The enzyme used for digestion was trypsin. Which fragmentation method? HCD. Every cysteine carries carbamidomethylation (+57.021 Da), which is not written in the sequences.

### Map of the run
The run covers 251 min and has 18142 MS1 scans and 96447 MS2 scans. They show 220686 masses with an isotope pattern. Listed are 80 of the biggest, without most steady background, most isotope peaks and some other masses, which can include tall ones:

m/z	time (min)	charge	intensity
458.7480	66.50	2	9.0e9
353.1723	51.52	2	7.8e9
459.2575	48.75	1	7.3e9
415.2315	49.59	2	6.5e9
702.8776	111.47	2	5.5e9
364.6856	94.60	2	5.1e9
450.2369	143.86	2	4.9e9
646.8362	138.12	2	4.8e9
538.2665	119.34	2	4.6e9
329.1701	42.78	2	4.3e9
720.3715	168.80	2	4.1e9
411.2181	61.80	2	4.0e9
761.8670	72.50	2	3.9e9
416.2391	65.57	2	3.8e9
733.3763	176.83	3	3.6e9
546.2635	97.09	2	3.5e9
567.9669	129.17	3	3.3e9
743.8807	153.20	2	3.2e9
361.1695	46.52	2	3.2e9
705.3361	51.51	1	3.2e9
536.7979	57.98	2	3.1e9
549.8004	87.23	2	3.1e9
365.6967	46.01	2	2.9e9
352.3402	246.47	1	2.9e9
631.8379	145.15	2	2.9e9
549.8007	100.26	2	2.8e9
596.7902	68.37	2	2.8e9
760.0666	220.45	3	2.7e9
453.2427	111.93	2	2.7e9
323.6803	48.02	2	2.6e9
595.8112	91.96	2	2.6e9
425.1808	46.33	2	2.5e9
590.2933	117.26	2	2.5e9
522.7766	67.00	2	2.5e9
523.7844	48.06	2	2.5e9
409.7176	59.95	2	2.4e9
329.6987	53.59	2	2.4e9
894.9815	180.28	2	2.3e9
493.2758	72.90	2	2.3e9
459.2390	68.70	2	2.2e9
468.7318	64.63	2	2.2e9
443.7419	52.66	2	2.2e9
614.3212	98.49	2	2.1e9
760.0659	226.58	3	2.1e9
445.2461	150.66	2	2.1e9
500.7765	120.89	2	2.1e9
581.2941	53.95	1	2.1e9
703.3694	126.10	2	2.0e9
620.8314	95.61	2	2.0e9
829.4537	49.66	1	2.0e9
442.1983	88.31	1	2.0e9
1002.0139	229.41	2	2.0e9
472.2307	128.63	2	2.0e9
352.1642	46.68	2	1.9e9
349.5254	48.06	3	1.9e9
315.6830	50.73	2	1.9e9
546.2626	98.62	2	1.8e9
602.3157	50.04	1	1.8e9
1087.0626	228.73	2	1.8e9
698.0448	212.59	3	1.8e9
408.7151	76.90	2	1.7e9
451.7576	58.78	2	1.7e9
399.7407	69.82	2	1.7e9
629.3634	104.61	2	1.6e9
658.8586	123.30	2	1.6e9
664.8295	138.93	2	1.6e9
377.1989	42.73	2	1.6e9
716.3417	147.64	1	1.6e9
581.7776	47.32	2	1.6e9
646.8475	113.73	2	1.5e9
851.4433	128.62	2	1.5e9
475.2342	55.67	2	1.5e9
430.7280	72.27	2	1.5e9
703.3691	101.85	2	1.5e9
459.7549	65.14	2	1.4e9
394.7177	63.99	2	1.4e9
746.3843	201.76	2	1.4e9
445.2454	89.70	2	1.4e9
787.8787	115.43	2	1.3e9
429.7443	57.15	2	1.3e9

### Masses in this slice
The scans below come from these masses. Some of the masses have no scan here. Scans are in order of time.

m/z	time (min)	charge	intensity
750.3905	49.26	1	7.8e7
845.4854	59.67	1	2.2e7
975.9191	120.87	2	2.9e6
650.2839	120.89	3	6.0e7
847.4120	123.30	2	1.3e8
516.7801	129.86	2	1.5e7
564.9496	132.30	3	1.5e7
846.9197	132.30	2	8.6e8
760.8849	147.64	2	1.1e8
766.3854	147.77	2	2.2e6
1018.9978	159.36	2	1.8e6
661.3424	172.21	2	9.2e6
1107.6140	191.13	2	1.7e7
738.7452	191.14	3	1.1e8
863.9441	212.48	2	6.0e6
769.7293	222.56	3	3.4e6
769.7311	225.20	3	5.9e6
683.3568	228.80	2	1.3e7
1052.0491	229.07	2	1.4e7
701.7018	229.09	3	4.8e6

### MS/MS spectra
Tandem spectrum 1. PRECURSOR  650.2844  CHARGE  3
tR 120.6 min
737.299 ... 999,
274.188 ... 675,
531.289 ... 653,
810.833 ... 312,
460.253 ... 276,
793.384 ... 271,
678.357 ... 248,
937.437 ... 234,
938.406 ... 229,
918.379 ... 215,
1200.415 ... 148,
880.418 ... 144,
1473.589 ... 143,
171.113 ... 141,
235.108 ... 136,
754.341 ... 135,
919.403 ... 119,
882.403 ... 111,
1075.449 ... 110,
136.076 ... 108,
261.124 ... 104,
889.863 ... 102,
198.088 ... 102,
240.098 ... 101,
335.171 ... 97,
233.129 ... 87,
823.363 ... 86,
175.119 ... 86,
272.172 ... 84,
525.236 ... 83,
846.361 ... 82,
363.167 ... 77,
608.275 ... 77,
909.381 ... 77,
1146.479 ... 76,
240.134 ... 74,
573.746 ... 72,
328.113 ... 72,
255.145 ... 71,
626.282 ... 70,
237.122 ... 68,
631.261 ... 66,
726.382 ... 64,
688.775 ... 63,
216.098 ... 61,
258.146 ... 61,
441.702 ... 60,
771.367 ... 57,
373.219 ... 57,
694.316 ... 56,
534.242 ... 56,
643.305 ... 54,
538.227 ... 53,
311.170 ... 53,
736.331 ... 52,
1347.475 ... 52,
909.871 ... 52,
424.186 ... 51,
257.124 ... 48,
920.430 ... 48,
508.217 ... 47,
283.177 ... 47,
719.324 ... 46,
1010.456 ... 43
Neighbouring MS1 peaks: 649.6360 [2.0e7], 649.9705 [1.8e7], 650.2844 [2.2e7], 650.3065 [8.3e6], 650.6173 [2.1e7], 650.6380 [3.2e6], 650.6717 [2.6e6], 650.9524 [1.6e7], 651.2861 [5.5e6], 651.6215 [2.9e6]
Assigned peaks:
ion	m/z
b2	171.113
y1	175.119
internal-GSA-H2O	198.088
internal-GSA	216.098
b3-H2O	240.134
b3	258.146
y2	274.188
b4-H2O	311.170
internal-PDD	328.113
internal-GSAF	363.167
y10^2	573.746
y11^2	631.261
y12^2	688.775
y13^2	737.299
y14^2	810.833
y15^2	846.361
y16^2	889.863
y17-H2O^2	909.381
y17-NH3^2	909.871
y17^2	918.379
y10	1146.479
y13	1473.589
Assignment: IGSAFPDDGHDETSMDVR (confidence 0.98)

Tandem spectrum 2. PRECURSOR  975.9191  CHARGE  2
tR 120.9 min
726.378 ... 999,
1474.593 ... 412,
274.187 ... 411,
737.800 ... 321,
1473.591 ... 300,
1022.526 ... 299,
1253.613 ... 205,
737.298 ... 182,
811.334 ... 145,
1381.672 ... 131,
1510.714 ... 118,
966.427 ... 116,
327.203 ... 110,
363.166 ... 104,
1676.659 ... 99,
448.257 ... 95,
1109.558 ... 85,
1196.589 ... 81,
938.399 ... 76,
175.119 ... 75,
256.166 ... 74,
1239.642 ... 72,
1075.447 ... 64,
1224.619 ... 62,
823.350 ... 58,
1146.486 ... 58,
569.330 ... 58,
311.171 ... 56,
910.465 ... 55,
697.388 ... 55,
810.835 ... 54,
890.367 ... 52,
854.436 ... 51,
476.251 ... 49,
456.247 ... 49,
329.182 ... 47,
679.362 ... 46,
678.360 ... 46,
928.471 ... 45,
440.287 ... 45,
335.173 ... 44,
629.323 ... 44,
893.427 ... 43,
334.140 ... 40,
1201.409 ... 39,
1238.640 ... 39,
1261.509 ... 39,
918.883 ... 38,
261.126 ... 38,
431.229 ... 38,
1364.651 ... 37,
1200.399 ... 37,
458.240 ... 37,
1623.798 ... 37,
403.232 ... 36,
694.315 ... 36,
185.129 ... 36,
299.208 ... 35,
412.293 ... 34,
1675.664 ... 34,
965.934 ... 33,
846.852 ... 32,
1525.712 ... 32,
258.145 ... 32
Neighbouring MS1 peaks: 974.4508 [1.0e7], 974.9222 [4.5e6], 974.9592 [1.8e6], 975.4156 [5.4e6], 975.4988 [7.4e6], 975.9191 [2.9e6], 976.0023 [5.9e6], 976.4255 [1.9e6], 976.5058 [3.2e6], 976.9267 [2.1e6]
Assigned peaks:
ion	m/z
y1	175.119
b3	258.145
y2	274.187
b4-H2O	311.171
b4	329.182
internal-GSAF	363.166
a5	448.257
b5-H2O	458.240
b5	476.251
y13^2	737.298
y13^2 13C	737.800
y14^2	810.835
y14^2 13C	811.334
y10	1146.486
y11	1261.509
y13	1473.591
y13 13C	1474.593
b16	1675.664
b16 13C	1676.659
Assignment: IGSAFPDDGHDETSMDVR isolated at M+2 (confidence 0.85)

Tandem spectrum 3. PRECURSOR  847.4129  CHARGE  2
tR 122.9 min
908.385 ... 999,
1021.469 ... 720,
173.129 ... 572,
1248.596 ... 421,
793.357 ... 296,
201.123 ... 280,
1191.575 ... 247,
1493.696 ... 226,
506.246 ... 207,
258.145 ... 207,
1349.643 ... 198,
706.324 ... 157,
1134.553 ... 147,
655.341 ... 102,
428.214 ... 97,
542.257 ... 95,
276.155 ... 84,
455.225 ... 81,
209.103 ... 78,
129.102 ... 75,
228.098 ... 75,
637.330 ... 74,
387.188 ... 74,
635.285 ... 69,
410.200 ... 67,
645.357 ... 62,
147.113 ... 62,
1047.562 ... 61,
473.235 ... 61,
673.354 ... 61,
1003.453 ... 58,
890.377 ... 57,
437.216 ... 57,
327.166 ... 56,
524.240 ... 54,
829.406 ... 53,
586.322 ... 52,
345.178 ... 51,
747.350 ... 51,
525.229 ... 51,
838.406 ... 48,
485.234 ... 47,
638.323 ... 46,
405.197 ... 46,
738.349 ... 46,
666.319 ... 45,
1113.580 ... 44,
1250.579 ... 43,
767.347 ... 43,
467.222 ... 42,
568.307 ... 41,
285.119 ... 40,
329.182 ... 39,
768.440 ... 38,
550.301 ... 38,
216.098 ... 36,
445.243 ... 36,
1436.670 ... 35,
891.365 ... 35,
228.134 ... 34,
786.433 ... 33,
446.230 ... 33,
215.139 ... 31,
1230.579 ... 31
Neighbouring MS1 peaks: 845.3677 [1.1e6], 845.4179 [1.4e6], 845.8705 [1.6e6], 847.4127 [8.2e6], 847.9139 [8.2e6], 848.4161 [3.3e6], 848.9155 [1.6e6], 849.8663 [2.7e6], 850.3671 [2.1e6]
Assigned peaks:
ion	m/z
y1-H2O	129.102
y1	147.113
a2	173.129
b2	201.123
internal-TGG	216.098
internal-GGL	228.134
b3	258.145
y2	276.155
b4-H2O	327.166
internal-TGGL	329.182
b4	345.178
y3-H2O	387.188
y3	405.197
b5-H2O	428.214
b5	446.230
b6-H2O	485.234
y4	506.246
b7-H2O	542.257
y5	635.285
a8	645.357
b8-H2O	655.341
y13-H2O^2	666.319
b8	673.354
y6	706.324
y15-H2O^2	738.349
y15^2	747.350
b9	786.433
y7	793.357
parent-H2O^2	838.406
y8-H2O	890.377
y8-NH3	891.365
y8	908.385
y9-H2O	1003.453
y9	1021.469
y10	1134.553
y11	1191.575
y12-H2O	1230.579
y12	1248.596
y13	1349.643
y14	1436.670
y15	1493.696
Assignment: SIGSTGGLLN(deam)SAETEEK (confidence 0.99)

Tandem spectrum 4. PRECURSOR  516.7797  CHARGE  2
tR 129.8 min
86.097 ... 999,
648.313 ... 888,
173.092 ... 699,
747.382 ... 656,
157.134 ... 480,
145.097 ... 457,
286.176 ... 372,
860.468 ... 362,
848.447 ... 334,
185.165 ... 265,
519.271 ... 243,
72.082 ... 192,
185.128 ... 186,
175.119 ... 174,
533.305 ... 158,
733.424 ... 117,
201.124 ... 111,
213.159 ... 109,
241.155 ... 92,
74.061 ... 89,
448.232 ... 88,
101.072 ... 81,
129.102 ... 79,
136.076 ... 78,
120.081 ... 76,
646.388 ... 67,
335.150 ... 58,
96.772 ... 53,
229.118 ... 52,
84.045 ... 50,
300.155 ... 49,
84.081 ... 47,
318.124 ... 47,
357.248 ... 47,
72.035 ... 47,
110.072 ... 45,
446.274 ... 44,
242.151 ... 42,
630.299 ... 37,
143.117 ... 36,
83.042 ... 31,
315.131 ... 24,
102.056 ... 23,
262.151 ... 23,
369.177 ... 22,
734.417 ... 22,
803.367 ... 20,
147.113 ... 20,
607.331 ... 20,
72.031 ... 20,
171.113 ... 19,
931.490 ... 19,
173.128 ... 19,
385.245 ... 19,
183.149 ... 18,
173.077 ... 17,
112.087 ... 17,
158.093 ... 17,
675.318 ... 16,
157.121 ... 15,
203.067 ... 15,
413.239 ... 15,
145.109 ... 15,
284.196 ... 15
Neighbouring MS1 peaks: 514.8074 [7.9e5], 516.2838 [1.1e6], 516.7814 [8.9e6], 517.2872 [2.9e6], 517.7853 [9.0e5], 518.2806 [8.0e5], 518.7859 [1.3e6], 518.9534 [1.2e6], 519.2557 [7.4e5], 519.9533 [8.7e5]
Assigned peaks: none
Assignment: unassigned

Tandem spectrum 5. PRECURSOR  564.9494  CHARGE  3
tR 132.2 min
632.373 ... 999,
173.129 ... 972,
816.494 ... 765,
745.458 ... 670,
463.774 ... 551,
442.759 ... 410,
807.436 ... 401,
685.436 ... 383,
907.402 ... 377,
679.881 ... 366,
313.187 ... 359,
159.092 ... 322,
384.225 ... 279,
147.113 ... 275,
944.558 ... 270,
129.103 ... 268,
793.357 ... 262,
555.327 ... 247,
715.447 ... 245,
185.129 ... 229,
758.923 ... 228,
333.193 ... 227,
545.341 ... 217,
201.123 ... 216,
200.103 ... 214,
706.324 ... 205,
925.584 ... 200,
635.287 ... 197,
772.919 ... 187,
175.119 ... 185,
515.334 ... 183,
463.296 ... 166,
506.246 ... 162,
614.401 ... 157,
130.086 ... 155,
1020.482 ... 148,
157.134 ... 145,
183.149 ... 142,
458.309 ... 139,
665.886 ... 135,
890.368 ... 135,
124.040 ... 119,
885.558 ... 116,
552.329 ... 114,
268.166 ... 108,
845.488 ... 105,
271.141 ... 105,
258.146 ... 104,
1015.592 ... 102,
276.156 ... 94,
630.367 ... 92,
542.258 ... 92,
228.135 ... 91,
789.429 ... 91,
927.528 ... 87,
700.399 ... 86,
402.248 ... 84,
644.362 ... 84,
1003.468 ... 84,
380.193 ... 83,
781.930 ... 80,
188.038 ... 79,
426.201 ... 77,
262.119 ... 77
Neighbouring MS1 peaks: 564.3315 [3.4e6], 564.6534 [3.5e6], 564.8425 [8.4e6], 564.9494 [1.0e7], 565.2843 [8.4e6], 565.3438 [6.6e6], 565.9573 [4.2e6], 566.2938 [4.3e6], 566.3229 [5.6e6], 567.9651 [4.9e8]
Relative to scan 3, the neutral mass is about 0.98 Da lighter. Recurring here: scan 3's b2, b3, y1, y2, y4, y5, y6 and y7. Shifted by that mass: scan 3's y8 to 907.402, y9 to 1020.482.
Assigned peaks:
ion	m/z
y1-H2O	129.103
y1-NH3	130.086
y1	147.113
a2	173.129
b2	201.123
internal-GGL	228.135
b3	258.146
y2	276.156
y4	506.246
b7-H2O	542.258
y5	635.287
y6	706.324
y7	793.357
y8-NH3	890.368
y8	907.402
y9	1020.482
Assignment: SIGSTGGLLNSAETEEK (confidence 0.99)

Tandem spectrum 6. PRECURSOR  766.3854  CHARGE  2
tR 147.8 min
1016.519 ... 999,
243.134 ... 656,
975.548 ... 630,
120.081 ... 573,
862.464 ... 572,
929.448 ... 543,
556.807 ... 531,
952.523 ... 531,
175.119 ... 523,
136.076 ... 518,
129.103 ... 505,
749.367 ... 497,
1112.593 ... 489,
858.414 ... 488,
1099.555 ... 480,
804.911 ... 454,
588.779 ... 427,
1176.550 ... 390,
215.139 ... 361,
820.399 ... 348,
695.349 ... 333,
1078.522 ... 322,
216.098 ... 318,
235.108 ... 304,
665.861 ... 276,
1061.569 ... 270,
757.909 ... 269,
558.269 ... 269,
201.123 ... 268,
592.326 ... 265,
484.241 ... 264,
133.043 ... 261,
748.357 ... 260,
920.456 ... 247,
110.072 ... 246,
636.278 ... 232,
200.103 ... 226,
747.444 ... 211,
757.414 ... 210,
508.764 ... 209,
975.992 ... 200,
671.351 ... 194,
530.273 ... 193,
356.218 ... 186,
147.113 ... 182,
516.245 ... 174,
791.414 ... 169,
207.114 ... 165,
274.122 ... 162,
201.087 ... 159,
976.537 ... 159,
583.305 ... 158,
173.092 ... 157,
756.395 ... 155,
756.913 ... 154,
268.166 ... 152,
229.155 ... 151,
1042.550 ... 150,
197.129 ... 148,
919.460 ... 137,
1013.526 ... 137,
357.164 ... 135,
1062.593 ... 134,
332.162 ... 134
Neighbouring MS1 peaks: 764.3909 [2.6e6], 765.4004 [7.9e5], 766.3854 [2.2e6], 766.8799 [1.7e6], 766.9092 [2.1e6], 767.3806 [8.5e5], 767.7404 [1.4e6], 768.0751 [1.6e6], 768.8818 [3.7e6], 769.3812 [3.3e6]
Assigned peaks:
ion	m/z
Imm-C(cam)	133.043
y1	175.119
a2	215.139
b2	243.134
internal-PVA	268.166
b3	356.218
y9^2	508.764
b4	516.245
y10^2	588.779
y5	636.278
y6	749.367
y7	820.399
y8	919.460
y9-CH4SO	952.523
y9	1016.519
y10	1176.550
Assignment: ELICPVAIEQGM(ox)R (confidence 0.99)

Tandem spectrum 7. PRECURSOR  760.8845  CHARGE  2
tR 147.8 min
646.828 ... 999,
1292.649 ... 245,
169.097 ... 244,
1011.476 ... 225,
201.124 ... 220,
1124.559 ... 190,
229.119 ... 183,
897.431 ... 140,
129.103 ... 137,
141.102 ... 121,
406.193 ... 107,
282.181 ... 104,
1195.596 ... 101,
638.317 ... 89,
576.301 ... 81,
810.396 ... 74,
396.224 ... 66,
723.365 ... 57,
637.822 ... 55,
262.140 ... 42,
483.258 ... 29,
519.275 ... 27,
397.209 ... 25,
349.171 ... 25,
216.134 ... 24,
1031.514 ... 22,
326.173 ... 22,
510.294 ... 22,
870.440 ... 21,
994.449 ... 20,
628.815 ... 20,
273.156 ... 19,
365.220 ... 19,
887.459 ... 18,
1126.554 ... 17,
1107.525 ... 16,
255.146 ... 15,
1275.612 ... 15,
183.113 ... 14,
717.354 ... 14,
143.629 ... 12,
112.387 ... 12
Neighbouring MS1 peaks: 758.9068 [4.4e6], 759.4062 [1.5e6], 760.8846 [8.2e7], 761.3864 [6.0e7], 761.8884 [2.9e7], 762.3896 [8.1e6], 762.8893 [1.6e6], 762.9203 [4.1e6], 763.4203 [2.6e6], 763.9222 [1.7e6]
Assigned peaks:
ion	m/z
internal-PA-CO	141.102
internal-PA	169.097
a2	201.124
internal-SK	216.134
b2	229.119
internal-GSK-H2O	255.146
y2	262.140
internal-GSK	273.156
internal-PAL	282.181
b3	326.173
y3	349.171
internal-PALN	396.224
b4	397.209
y4	406.193
internal-PALNS	483.258
b5	510.294
y5	519.275
y6	576.301
y13-H2O^2	637.822
y13-NH3^2	638.317
y13^2	646.828
y7	723.365
y8	810.396
y9	897.431
y10-NH3	994.449
y10	1011.476
y11-NH3	1107.525
y11	1124.559
y12	1195.596
y13-NH3	1275.612
y13	1292.649
Assignment: VEPALNSSFGLGSKD (confidence 0.99)

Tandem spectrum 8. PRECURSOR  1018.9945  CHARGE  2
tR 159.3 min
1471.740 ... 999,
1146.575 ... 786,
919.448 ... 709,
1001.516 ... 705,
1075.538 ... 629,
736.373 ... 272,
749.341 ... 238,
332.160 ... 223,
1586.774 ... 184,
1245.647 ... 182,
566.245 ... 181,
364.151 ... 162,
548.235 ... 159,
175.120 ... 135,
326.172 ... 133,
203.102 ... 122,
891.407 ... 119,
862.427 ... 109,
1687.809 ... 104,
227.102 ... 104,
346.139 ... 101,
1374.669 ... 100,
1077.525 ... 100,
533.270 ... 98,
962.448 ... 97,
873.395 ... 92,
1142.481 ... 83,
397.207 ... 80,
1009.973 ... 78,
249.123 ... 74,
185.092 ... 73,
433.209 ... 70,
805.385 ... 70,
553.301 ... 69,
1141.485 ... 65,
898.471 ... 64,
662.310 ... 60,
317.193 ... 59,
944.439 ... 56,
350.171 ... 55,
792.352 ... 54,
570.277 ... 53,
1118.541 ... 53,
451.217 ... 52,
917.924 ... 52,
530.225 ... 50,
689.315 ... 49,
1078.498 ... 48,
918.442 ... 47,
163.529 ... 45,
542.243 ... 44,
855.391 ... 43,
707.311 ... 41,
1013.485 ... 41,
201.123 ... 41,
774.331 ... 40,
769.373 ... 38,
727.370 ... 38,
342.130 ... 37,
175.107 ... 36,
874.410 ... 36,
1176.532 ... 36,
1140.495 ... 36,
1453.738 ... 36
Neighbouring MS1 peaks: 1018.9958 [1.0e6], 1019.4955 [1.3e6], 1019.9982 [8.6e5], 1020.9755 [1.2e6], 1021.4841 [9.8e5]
Assigned peaks:
ion	m/z
a2	175.107
b2-H2O	185.092
b2	203.102
internal-PE	227.102
internal-TF	249.123
internal-PEV	326.172
b3-H2O	332.160
internal-DPE	342.130
internal-FTD-H2O	346.139
b3	350.171
internal-FTD	364.151
internal-PEVA	397.207
b4-H2O	433.209
b4	451.217
b5-H2O	548.235
b5	566.245
y14-H2O^2	727.370
y14^2	736.373
b7-H2O	774.331
b7	792.352
b8-H2O	873.395
b8	891.407
y9	919.448
b9-H2O	944.439
b9	962.448
parent-H2O^2	1009.973
y10	1075.538
b10	1118.541
y11	1146.575
y12	1245.647
y13	1374.669
y14-H2O	1453.738
y14	1471.740
y15	1586.774
y16	1687.809
Assignment: TTFTDPEVARVGLNETDAT (confidence 0.99)

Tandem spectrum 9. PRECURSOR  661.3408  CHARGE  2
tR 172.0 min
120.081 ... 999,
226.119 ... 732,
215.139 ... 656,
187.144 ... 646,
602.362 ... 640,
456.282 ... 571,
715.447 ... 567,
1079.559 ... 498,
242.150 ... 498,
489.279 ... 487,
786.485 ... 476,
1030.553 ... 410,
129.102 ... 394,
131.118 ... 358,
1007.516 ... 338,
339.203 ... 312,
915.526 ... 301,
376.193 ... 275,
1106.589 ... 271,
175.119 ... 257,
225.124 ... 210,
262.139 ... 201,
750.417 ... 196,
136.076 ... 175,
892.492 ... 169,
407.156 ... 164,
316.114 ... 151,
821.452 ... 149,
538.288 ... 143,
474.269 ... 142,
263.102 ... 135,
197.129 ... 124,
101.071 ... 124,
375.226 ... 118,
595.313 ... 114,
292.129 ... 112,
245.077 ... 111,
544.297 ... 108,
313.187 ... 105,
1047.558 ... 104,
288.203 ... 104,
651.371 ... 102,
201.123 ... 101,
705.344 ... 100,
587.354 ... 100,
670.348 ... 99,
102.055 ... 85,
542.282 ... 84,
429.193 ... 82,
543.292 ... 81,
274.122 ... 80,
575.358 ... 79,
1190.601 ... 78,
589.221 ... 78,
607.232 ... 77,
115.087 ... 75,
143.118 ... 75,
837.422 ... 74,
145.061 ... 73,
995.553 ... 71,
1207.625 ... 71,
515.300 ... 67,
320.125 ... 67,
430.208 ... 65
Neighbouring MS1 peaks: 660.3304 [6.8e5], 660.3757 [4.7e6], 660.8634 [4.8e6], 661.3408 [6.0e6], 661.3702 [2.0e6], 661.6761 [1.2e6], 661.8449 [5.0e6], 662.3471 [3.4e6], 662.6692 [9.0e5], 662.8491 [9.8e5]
Assigned peaks:
ion	m/z
Imm-E	102.055
Imm-F	120.081
b2	145.061
y1	175.119
b3-H2O	274.122
b3	292.129
internal-DEA	316.114
internal-GFD	320.125
y3	376.193
b4	407.156
y4	489.279
b6-H2O	589.221
y5	602.362
b6	607.232
y6	715.447
y7	786.485
y8	915.526
y9	1030.553
Assignment: SGFDEALLLNSR (confidence 0.99)

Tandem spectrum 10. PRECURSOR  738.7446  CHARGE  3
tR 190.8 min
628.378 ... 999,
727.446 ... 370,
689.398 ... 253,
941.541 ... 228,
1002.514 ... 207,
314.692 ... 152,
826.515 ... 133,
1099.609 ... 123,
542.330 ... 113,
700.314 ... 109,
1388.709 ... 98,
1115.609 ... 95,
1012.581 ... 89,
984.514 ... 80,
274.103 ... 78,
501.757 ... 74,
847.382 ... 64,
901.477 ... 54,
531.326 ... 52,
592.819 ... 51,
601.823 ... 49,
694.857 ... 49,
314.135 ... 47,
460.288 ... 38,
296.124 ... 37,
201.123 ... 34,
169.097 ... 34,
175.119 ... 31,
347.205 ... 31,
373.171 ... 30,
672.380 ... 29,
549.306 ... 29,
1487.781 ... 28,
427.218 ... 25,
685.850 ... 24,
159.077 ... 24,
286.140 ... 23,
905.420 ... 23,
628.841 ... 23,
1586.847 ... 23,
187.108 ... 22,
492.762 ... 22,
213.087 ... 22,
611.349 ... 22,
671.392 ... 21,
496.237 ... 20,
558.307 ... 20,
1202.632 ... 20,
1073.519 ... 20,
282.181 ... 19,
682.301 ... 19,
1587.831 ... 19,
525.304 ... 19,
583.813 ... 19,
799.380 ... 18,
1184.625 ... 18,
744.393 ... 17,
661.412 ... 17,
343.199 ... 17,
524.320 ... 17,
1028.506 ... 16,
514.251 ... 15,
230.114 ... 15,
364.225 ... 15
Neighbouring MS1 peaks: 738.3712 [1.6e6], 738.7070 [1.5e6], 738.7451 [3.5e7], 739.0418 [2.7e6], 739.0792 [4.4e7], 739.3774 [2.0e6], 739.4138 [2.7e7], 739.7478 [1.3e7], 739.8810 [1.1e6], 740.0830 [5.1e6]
Assigned peaks:
ion	m/z
internal-SA	159.077
internal-PA	169.097
y1	175.119
internal-LS	201.123
internal-PD	213.087
internal-TQ	230.114
internal-SAD	274.103
internal-PAL	282.181
internal-ADV	286.140
internal-PDT-H2O	296.124
internal-PDT	314.135
y6^2	314.692
internal-TQI	343.199
y3	347.205
y7^2	364.225
internal-SADV	373.171
internal-PDTL	427.218
y4	460.288
b9-H2O^2	492.762
internal-PDTLS	514.251
b5-H2O	524.320
b5-NH3	525.304
y5	531.326
b5	542.330
b10-H2O^2	549.306
b10^2	558.307
b11-H2O^2	592.819
b11^2	601.823
y6-NH3	611.349
y6	628.378
b6-H2O	671.392
b13-H2O^2	685.850
b6	689.398
b13^2	694.857
y7	727.446
b14^2	744.393
y8	826.515
b8	901.477
y9	941.541
b9-H2O	984.514
b9	1002.514
y10	1012.581
y11	1099.609
b10	1115.609
b11-H2O	1184.625
b11	1202.632
b13	1388.709
b14	1487.781
b15	1586.847
Assignment: KATQIFPDTLSADVVPALTAR (confidence 0.99)

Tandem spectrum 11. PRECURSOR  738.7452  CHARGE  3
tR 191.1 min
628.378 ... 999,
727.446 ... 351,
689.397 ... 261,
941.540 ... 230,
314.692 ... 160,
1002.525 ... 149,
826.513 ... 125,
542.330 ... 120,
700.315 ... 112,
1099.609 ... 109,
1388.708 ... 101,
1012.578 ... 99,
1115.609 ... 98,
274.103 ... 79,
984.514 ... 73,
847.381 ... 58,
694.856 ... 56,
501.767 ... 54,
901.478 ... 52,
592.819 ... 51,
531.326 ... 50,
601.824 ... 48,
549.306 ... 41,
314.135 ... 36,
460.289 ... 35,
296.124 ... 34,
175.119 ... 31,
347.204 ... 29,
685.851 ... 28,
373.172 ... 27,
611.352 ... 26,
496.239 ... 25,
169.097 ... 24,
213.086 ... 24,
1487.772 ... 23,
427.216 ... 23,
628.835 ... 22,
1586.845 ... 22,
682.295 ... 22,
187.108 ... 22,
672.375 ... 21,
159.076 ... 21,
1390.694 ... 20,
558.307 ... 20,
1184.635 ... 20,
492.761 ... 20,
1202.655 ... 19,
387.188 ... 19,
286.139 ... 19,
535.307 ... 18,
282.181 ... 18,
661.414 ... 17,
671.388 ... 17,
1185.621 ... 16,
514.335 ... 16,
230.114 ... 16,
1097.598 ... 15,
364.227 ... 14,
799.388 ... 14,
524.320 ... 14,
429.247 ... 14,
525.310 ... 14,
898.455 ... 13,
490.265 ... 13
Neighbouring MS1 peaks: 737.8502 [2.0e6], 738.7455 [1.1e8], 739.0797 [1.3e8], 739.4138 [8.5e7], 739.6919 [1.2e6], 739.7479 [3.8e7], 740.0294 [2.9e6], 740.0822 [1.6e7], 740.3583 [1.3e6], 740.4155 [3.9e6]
Same precursor as scan 10 and at about the same time. The peaks in common include that scan's y6, y6^2, y7, y7^2, y8, y9, y10 and y11.
Assigned peaks:
ion	m/z
internal-SA	159.076
internal-PA	169.097
y1	175.119
internal-PD	213.086
internal-TQ	230.114
internal-SAD	274.103
internal-PAL	282.181
internal-ADV	286.139
internal-PDT-H2O	296.124
internal-PDT	314.135
y6^2	314.692
y3	347.204
y7^2	364.227
internal-SADV	373.172
internal-LSAD	387.188
internal-PDTL	427.216
b4	429.247
y4	460.289
internal-TQIF	490.265
b9-H2O^2	492.761
b9^2	501.767
a5	514.335
b5-H2O	524.320
y5	531.326
b5	542.330
b10-H2O^2	549.306
b10^2	558.307
b11-H2O^2	592.819
b11^2	601.824
y6-NH3	611.352
y6	628.378
b12-NH3^2	628.835
b6-H2O	671.388
b6-NH3	672.375
b13-H2O^2	685.851
b6	689.397
b13^2	694.856
y7	727.446
y8	826.513
b8	901.478
y9	941.540
b9-H2O	984.514
b9	1002.525
y10	1012.578
b10-H2O	1097.598
y11	1099.609
b10	1115.609
b11-H2O	1184.635
b11-NH3	1185.621
b13	1388.708
b14	1487.772
b15	1586.845
Assignment: KATQIFPDTLSADVVPALTAR (confidence 0.99)

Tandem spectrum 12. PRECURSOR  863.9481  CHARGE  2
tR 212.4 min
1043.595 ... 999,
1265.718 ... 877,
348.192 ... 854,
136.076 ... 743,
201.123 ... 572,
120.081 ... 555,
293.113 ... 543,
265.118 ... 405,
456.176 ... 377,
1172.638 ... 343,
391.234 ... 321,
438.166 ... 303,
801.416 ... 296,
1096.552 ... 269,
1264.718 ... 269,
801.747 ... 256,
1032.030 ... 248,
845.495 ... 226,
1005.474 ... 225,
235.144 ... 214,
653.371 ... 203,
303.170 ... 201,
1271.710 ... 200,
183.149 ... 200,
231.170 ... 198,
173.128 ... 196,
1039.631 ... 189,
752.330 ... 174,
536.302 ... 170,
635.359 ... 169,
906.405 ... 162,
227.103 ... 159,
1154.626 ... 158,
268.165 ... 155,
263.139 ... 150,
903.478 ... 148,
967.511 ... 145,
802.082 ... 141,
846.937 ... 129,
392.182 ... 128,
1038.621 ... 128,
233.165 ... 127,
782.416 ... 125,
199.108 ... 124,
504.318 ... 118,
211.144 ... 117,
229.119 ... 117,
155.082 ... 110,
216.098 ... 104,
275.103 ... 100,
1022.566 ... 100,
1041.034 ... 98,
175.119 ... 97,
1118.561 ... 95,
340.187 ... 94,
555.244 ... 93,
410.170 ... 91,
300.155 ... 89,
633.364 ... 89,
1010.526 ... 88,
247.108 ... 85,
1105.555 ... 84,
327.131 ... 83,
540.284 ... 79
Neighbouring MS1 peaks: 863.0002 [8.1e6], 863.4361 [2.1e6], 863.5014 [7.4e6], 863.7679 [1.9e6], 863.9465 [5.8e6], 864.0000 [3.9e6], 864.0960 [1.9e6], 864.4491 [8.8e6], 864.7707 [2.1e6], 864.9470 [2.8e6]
Assigned peaks:
ion	m/z
Imm-F	120.081
Imm-Y	136.076
a2	265.118
b2-H2O	275.103
b2	293.113
y3	391.234
internal-YVE	392.182
b3-H2O	438.166
b3	456.176
y4	504.318
internal-PTPIM	540.284
b4	555.244
y5	635.359
internal-PTPIML	653.371
y7	845.495
y9	1043.595
y10-H2O	1154.626
y10	1172.638
y11	1271.710
Assignment: EYYVEPTPIMLPFK (confidence 0.99)

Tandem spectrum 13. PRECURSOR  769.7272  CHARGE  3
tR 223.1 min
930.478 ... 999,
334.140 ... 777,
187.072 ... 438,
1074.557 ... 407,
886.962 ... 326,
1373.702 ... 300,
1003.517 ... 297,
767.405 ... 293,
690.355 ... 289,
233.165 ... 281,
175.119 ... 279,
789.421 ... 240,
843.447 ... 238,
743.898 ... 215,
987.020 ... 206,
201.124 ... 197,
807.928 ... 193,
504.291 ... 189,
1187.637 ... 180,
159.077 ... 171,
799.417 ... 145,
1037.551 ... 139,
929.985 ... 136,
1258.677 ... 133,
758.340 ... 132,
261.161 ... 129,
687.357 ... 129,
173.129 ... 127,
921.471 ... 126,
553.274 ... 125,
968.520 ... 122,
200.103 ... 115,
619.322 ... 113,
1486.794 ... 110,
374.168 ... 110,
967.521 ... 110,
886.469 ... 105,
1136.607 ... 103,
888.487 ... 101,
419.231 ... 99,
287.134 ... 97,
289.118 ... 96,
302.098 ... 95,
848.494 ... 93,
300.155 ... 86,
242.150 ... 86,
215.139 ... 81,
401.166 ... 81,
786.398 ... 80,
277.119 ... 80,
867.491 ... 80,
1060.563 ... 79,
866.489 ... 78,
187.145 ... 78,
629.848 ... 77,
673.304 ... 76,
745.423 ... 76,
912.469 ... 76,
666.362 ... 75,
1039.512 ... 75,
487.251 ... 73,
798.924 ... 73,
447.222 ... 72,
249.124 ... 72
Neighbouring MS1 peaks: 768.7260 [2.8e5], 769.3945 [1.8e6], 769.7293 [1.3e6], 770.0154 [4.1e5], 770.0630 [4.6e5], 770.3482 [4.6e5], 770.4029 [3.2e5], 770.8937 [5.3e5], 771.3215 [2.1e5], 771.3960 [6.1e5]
Assigned peaks:
ion	m/z
a2	159.077
y1	175.119
b2	187.072
internal-ALG	242.150
internal-IDA	300.155
b3	334.140
a4	419.231
b4	447.222
y4	504.291
y7-NH3	786.398
y17^2	886.962
y18-H2O^2	921.471
y18^2	930.478
y19^2	987.020
y9-H2O	1003.517
y20^2	1060.563
Assignment: GEFLSPGQIDALGAM(ox)VAESNKR isolated at M+1 (confidence 0.50) / GEFLSP(ox)GQIDALGAMVAESNKR isolated at M+1 (confidence 0.25)
Same sequence; the site is what is uncertain.

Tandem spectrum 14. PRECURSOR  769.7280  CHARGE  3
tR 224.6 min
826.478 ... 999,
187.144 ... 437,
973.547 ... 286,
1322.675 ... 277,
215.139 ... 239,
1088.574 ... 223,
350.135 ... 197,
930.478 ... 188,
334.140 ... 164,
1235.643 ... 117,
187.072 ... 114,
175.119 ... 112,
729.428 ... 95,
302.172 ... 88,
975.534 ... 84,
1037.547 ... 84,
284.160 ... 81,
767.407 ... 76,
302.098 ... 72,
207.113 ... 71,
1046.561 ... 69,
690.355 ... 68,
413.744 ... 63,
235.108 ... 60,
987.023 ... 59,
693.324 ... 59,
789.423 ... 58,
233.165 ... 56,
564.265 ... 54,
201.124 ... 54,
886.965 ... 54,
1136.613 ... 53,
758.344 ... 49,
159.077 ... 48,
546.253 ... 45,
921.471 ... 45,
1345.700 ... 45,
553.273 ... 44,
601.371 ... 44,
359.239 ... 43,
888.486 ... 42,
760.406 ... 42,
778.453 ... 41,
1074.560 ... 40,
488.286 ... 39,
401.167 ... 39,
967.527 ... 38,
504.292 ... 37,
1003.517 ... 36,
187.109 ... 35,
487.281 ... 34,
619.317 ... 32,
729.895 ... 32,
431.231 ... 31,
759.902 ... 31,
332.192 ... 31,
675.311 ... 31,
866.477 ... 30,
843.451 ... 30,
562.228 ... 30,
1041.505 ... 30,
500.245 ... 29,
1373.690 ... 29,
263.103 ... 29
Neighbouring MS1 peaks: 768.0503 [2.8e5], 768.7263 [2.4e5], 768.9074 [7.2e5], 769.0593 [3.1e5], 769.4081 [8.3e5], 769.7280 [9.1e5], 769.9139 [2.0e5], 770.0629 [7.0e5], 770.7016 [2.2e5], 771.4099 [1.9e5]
Assigned peaks:
ion	m/z
a2	159.077
y1	175.119
b2	187.072
b3	334.140
y4	504.292
y17^2	886.965
y18-H2O^2	921.471
y18^2	930.478
y19^2	987.023
y9-H2O	1003.517
Assignment: GEFLSPGQIDALGAM(ox)VAESNKR isolated at M+1 (confidence 0.50) / GEFLSP(ox)GQIDALGAMVAESNKR isolated at M+1 (confidence 0.10)
Same sequence; the site is what is uncertain.

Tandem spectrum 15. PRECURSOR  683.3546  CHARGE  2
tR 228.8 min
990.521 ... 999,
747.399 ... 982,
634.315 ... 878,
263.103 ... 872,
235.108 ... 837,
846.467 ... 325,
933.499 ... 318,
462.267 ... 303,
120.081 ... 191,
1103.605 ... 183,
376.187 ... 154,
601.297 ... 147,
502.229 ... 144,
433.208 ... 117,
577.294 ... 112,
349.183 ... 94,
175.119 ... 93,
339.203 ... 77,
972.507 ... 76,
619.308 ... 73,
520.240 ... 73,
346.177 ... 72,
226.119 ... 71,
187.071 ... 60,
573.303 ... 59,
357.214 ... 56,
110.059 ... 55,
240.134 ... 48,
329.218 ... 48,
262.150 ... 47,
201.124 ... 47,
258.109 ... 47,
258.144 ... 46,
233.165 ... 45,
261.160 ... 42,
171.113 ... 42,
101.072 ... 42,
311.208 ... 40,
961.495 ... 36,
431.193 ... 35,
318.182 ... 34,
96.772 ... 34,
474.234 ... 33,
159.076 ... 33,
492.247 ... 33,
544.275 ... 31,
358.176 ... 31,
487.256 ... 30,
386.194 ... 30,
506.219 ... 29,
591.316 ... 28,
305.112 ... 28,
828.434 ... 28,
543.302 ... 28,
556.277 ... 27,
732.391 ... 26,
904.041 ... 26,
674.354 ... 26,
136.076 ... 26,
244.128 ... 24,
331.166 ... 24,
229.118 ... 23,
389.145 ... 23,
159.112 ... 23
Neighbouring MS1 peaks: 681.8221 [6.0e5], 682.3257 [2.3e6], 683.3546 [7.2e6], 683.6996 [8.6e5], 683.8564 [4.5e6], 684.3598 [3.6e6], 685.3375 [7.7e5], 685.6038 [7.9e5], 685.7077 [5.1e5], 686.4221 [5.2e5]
Assigned peaks:
ion	m/z
Imm-F	120.081
internal-LG	171.113
y1	175.119
internal-LS	201.124
internal-GSV-H2O	226.119
internal-DL	229.118
internal-FL-CO	233.165
a2	235.108
internal-LGS-H2O	240.134
internal-GSV	244.128
internal-LGS	258.144
internal-FL	261.160
y2	262.150
b2	263.103
internal-FLG	318.182
y3	349.183
internal-LGSV	357.214
b3-H2O	358.176
b3	376.187
b4	433.208
y4	462.267
y10-NH3^2	487.256
a5	492.247
b5-H2O	502.229
b5	520.240
y11-H2O^2	543.302
y5	577.294
a6	591.316
b6-H2O	601.297
b6	619.308
y6	634.315
parent-H2O^2	674.354
b7	732.391
y7	747.399
y8	846.467
y9	933.499
y10-H2O	972.507
y10	990.521
y11	1103.605
Assignment: DFLGSVIGDLSSR (confidence 0.99)

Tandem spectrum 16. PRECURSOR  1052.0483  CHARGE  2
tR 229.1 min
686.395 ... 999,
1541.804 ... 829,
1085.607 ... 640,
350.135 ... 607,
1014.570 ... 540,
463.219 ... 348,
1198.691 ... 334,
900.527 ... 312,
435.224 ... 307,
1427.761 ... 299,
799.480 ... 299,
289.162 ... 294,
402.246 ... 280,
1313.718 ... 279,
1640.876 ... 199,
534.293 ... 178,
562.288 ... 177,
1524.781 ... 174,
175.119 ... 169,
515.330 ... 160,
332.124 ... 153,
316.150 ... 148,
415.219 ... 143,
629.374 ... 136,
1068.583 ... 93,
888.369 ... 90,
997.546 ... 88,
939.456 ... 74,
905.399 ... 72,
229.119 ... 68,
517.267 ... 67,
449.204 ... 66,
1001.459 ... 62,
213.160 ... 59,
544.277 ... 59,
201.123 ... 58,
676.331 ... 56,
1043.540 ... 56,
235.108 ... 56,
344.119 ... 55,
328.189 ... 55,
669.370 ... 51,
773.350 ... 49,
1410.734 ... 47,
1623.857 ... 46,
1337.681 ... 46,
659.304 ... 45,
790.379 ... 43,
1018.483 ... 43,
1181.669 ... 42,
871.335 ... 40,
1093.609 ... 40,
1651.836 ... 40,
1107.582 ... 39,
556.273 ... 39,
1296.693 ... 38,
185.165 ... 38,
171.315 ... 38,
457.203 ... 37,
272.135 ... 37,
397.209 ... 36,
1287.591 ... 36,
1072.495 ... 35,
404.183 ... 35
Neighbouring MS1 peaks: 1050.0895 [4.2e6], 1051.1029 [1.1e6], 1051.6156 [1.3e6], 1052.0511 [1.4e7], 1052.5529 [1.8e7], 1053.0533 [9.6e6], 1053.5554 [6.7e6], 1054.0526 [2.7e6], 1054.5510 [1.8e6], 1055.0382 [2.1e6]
Assigned peaks:
ion	m/z
y1	175.119
internal-LV-CO	185.165
internal-DL-CO	201.123
internal-LV	213.160
internal-DL	229.119
b2	235.108
y2-NH3	272.135
y2	289.162
internal-SDL	316.150
internal-DLV	328.189
b3-H2O	332.124
internal-NND	344.119
b3	350.135
y3	402.246
internal-SDLV	415.219
a4	435.224
internal-NNDL	457.203
b4	463.219
y4	515.330
a5	534.293
b5-H2O	544.277
b5	562.288
y5	629.374
b6-NH3	659.304
y6-NH3	669.370
b6	676.331
y6	686.395
b7-NH3	773.350
b7	790.379
y7	799.480
b8-NH3	888.369
y8	900.527
b8	905.399
y9-NH3	997.546
b9-NH3	1001.459
y9	1014.570
b9	1018.483
parent-NH3^2	1043.540
y10-NH3	1068.583
b10-NH3	1072.495
y10	1085.607
y11-NH3	1181.669
y11	1198.691
b12-NH3	1287.591
y12-NH3	1296.693
y12	1313.718
y13-NH3	1410.734
y13	1427.761
y14-NH3	1524.781
y14	1541.804
y15-NH3	1623.857
y15	1640.876
Assignment: FSDLVNNDLANTIGNLLNR (confidence 0.99)

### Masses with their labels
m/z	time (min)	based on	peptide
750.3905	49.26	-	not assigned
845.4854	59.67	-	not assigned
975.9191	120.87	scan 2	IGSAFPDDGHDETSMDVR isolated at M+2
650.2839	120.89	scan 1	IGSAFPDDGHDETSMDVR
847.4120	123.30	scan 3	SIGSTGGLLN(deam)SAETEEK
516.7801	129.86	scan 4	not assigned
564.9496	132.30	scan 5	SIGSTGGLLNSAETEEK
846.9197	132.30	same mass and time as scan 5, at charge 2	SIGSTGGLLNSAETEEK
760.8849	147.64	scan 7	VEPALNSSFGLGSKD
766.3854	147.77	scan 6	ELICPVAIEQGM(ox)R
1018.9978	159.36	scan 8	TTFTDPEVARVGLNETDAT
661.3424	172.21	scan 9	SGFDEALLLNSR
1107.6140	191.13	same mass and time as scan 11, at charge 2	KATQIFPDTLSADVVPALTAR
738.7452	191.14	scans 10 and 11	KATQIFPDTLSADVVPALTAR
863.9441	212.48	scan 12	EYYVEPTPIMLPFK
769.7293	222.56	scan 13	GEFLSPGQIDALGAM(ox)VAESNKR isolated at M+1 (uncertain)
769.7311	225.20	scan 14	GEFLSPGQIDALGAM(ox)VAESNKR isolated at M+1 (only a guess)
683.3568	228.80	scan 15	DFLGSVIGDLSSR
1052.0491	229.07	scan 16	FSDLVNNDLANTIGNLLNR
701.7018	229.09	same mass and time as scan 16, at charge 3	FSDLVNNDLANTIGNLLNR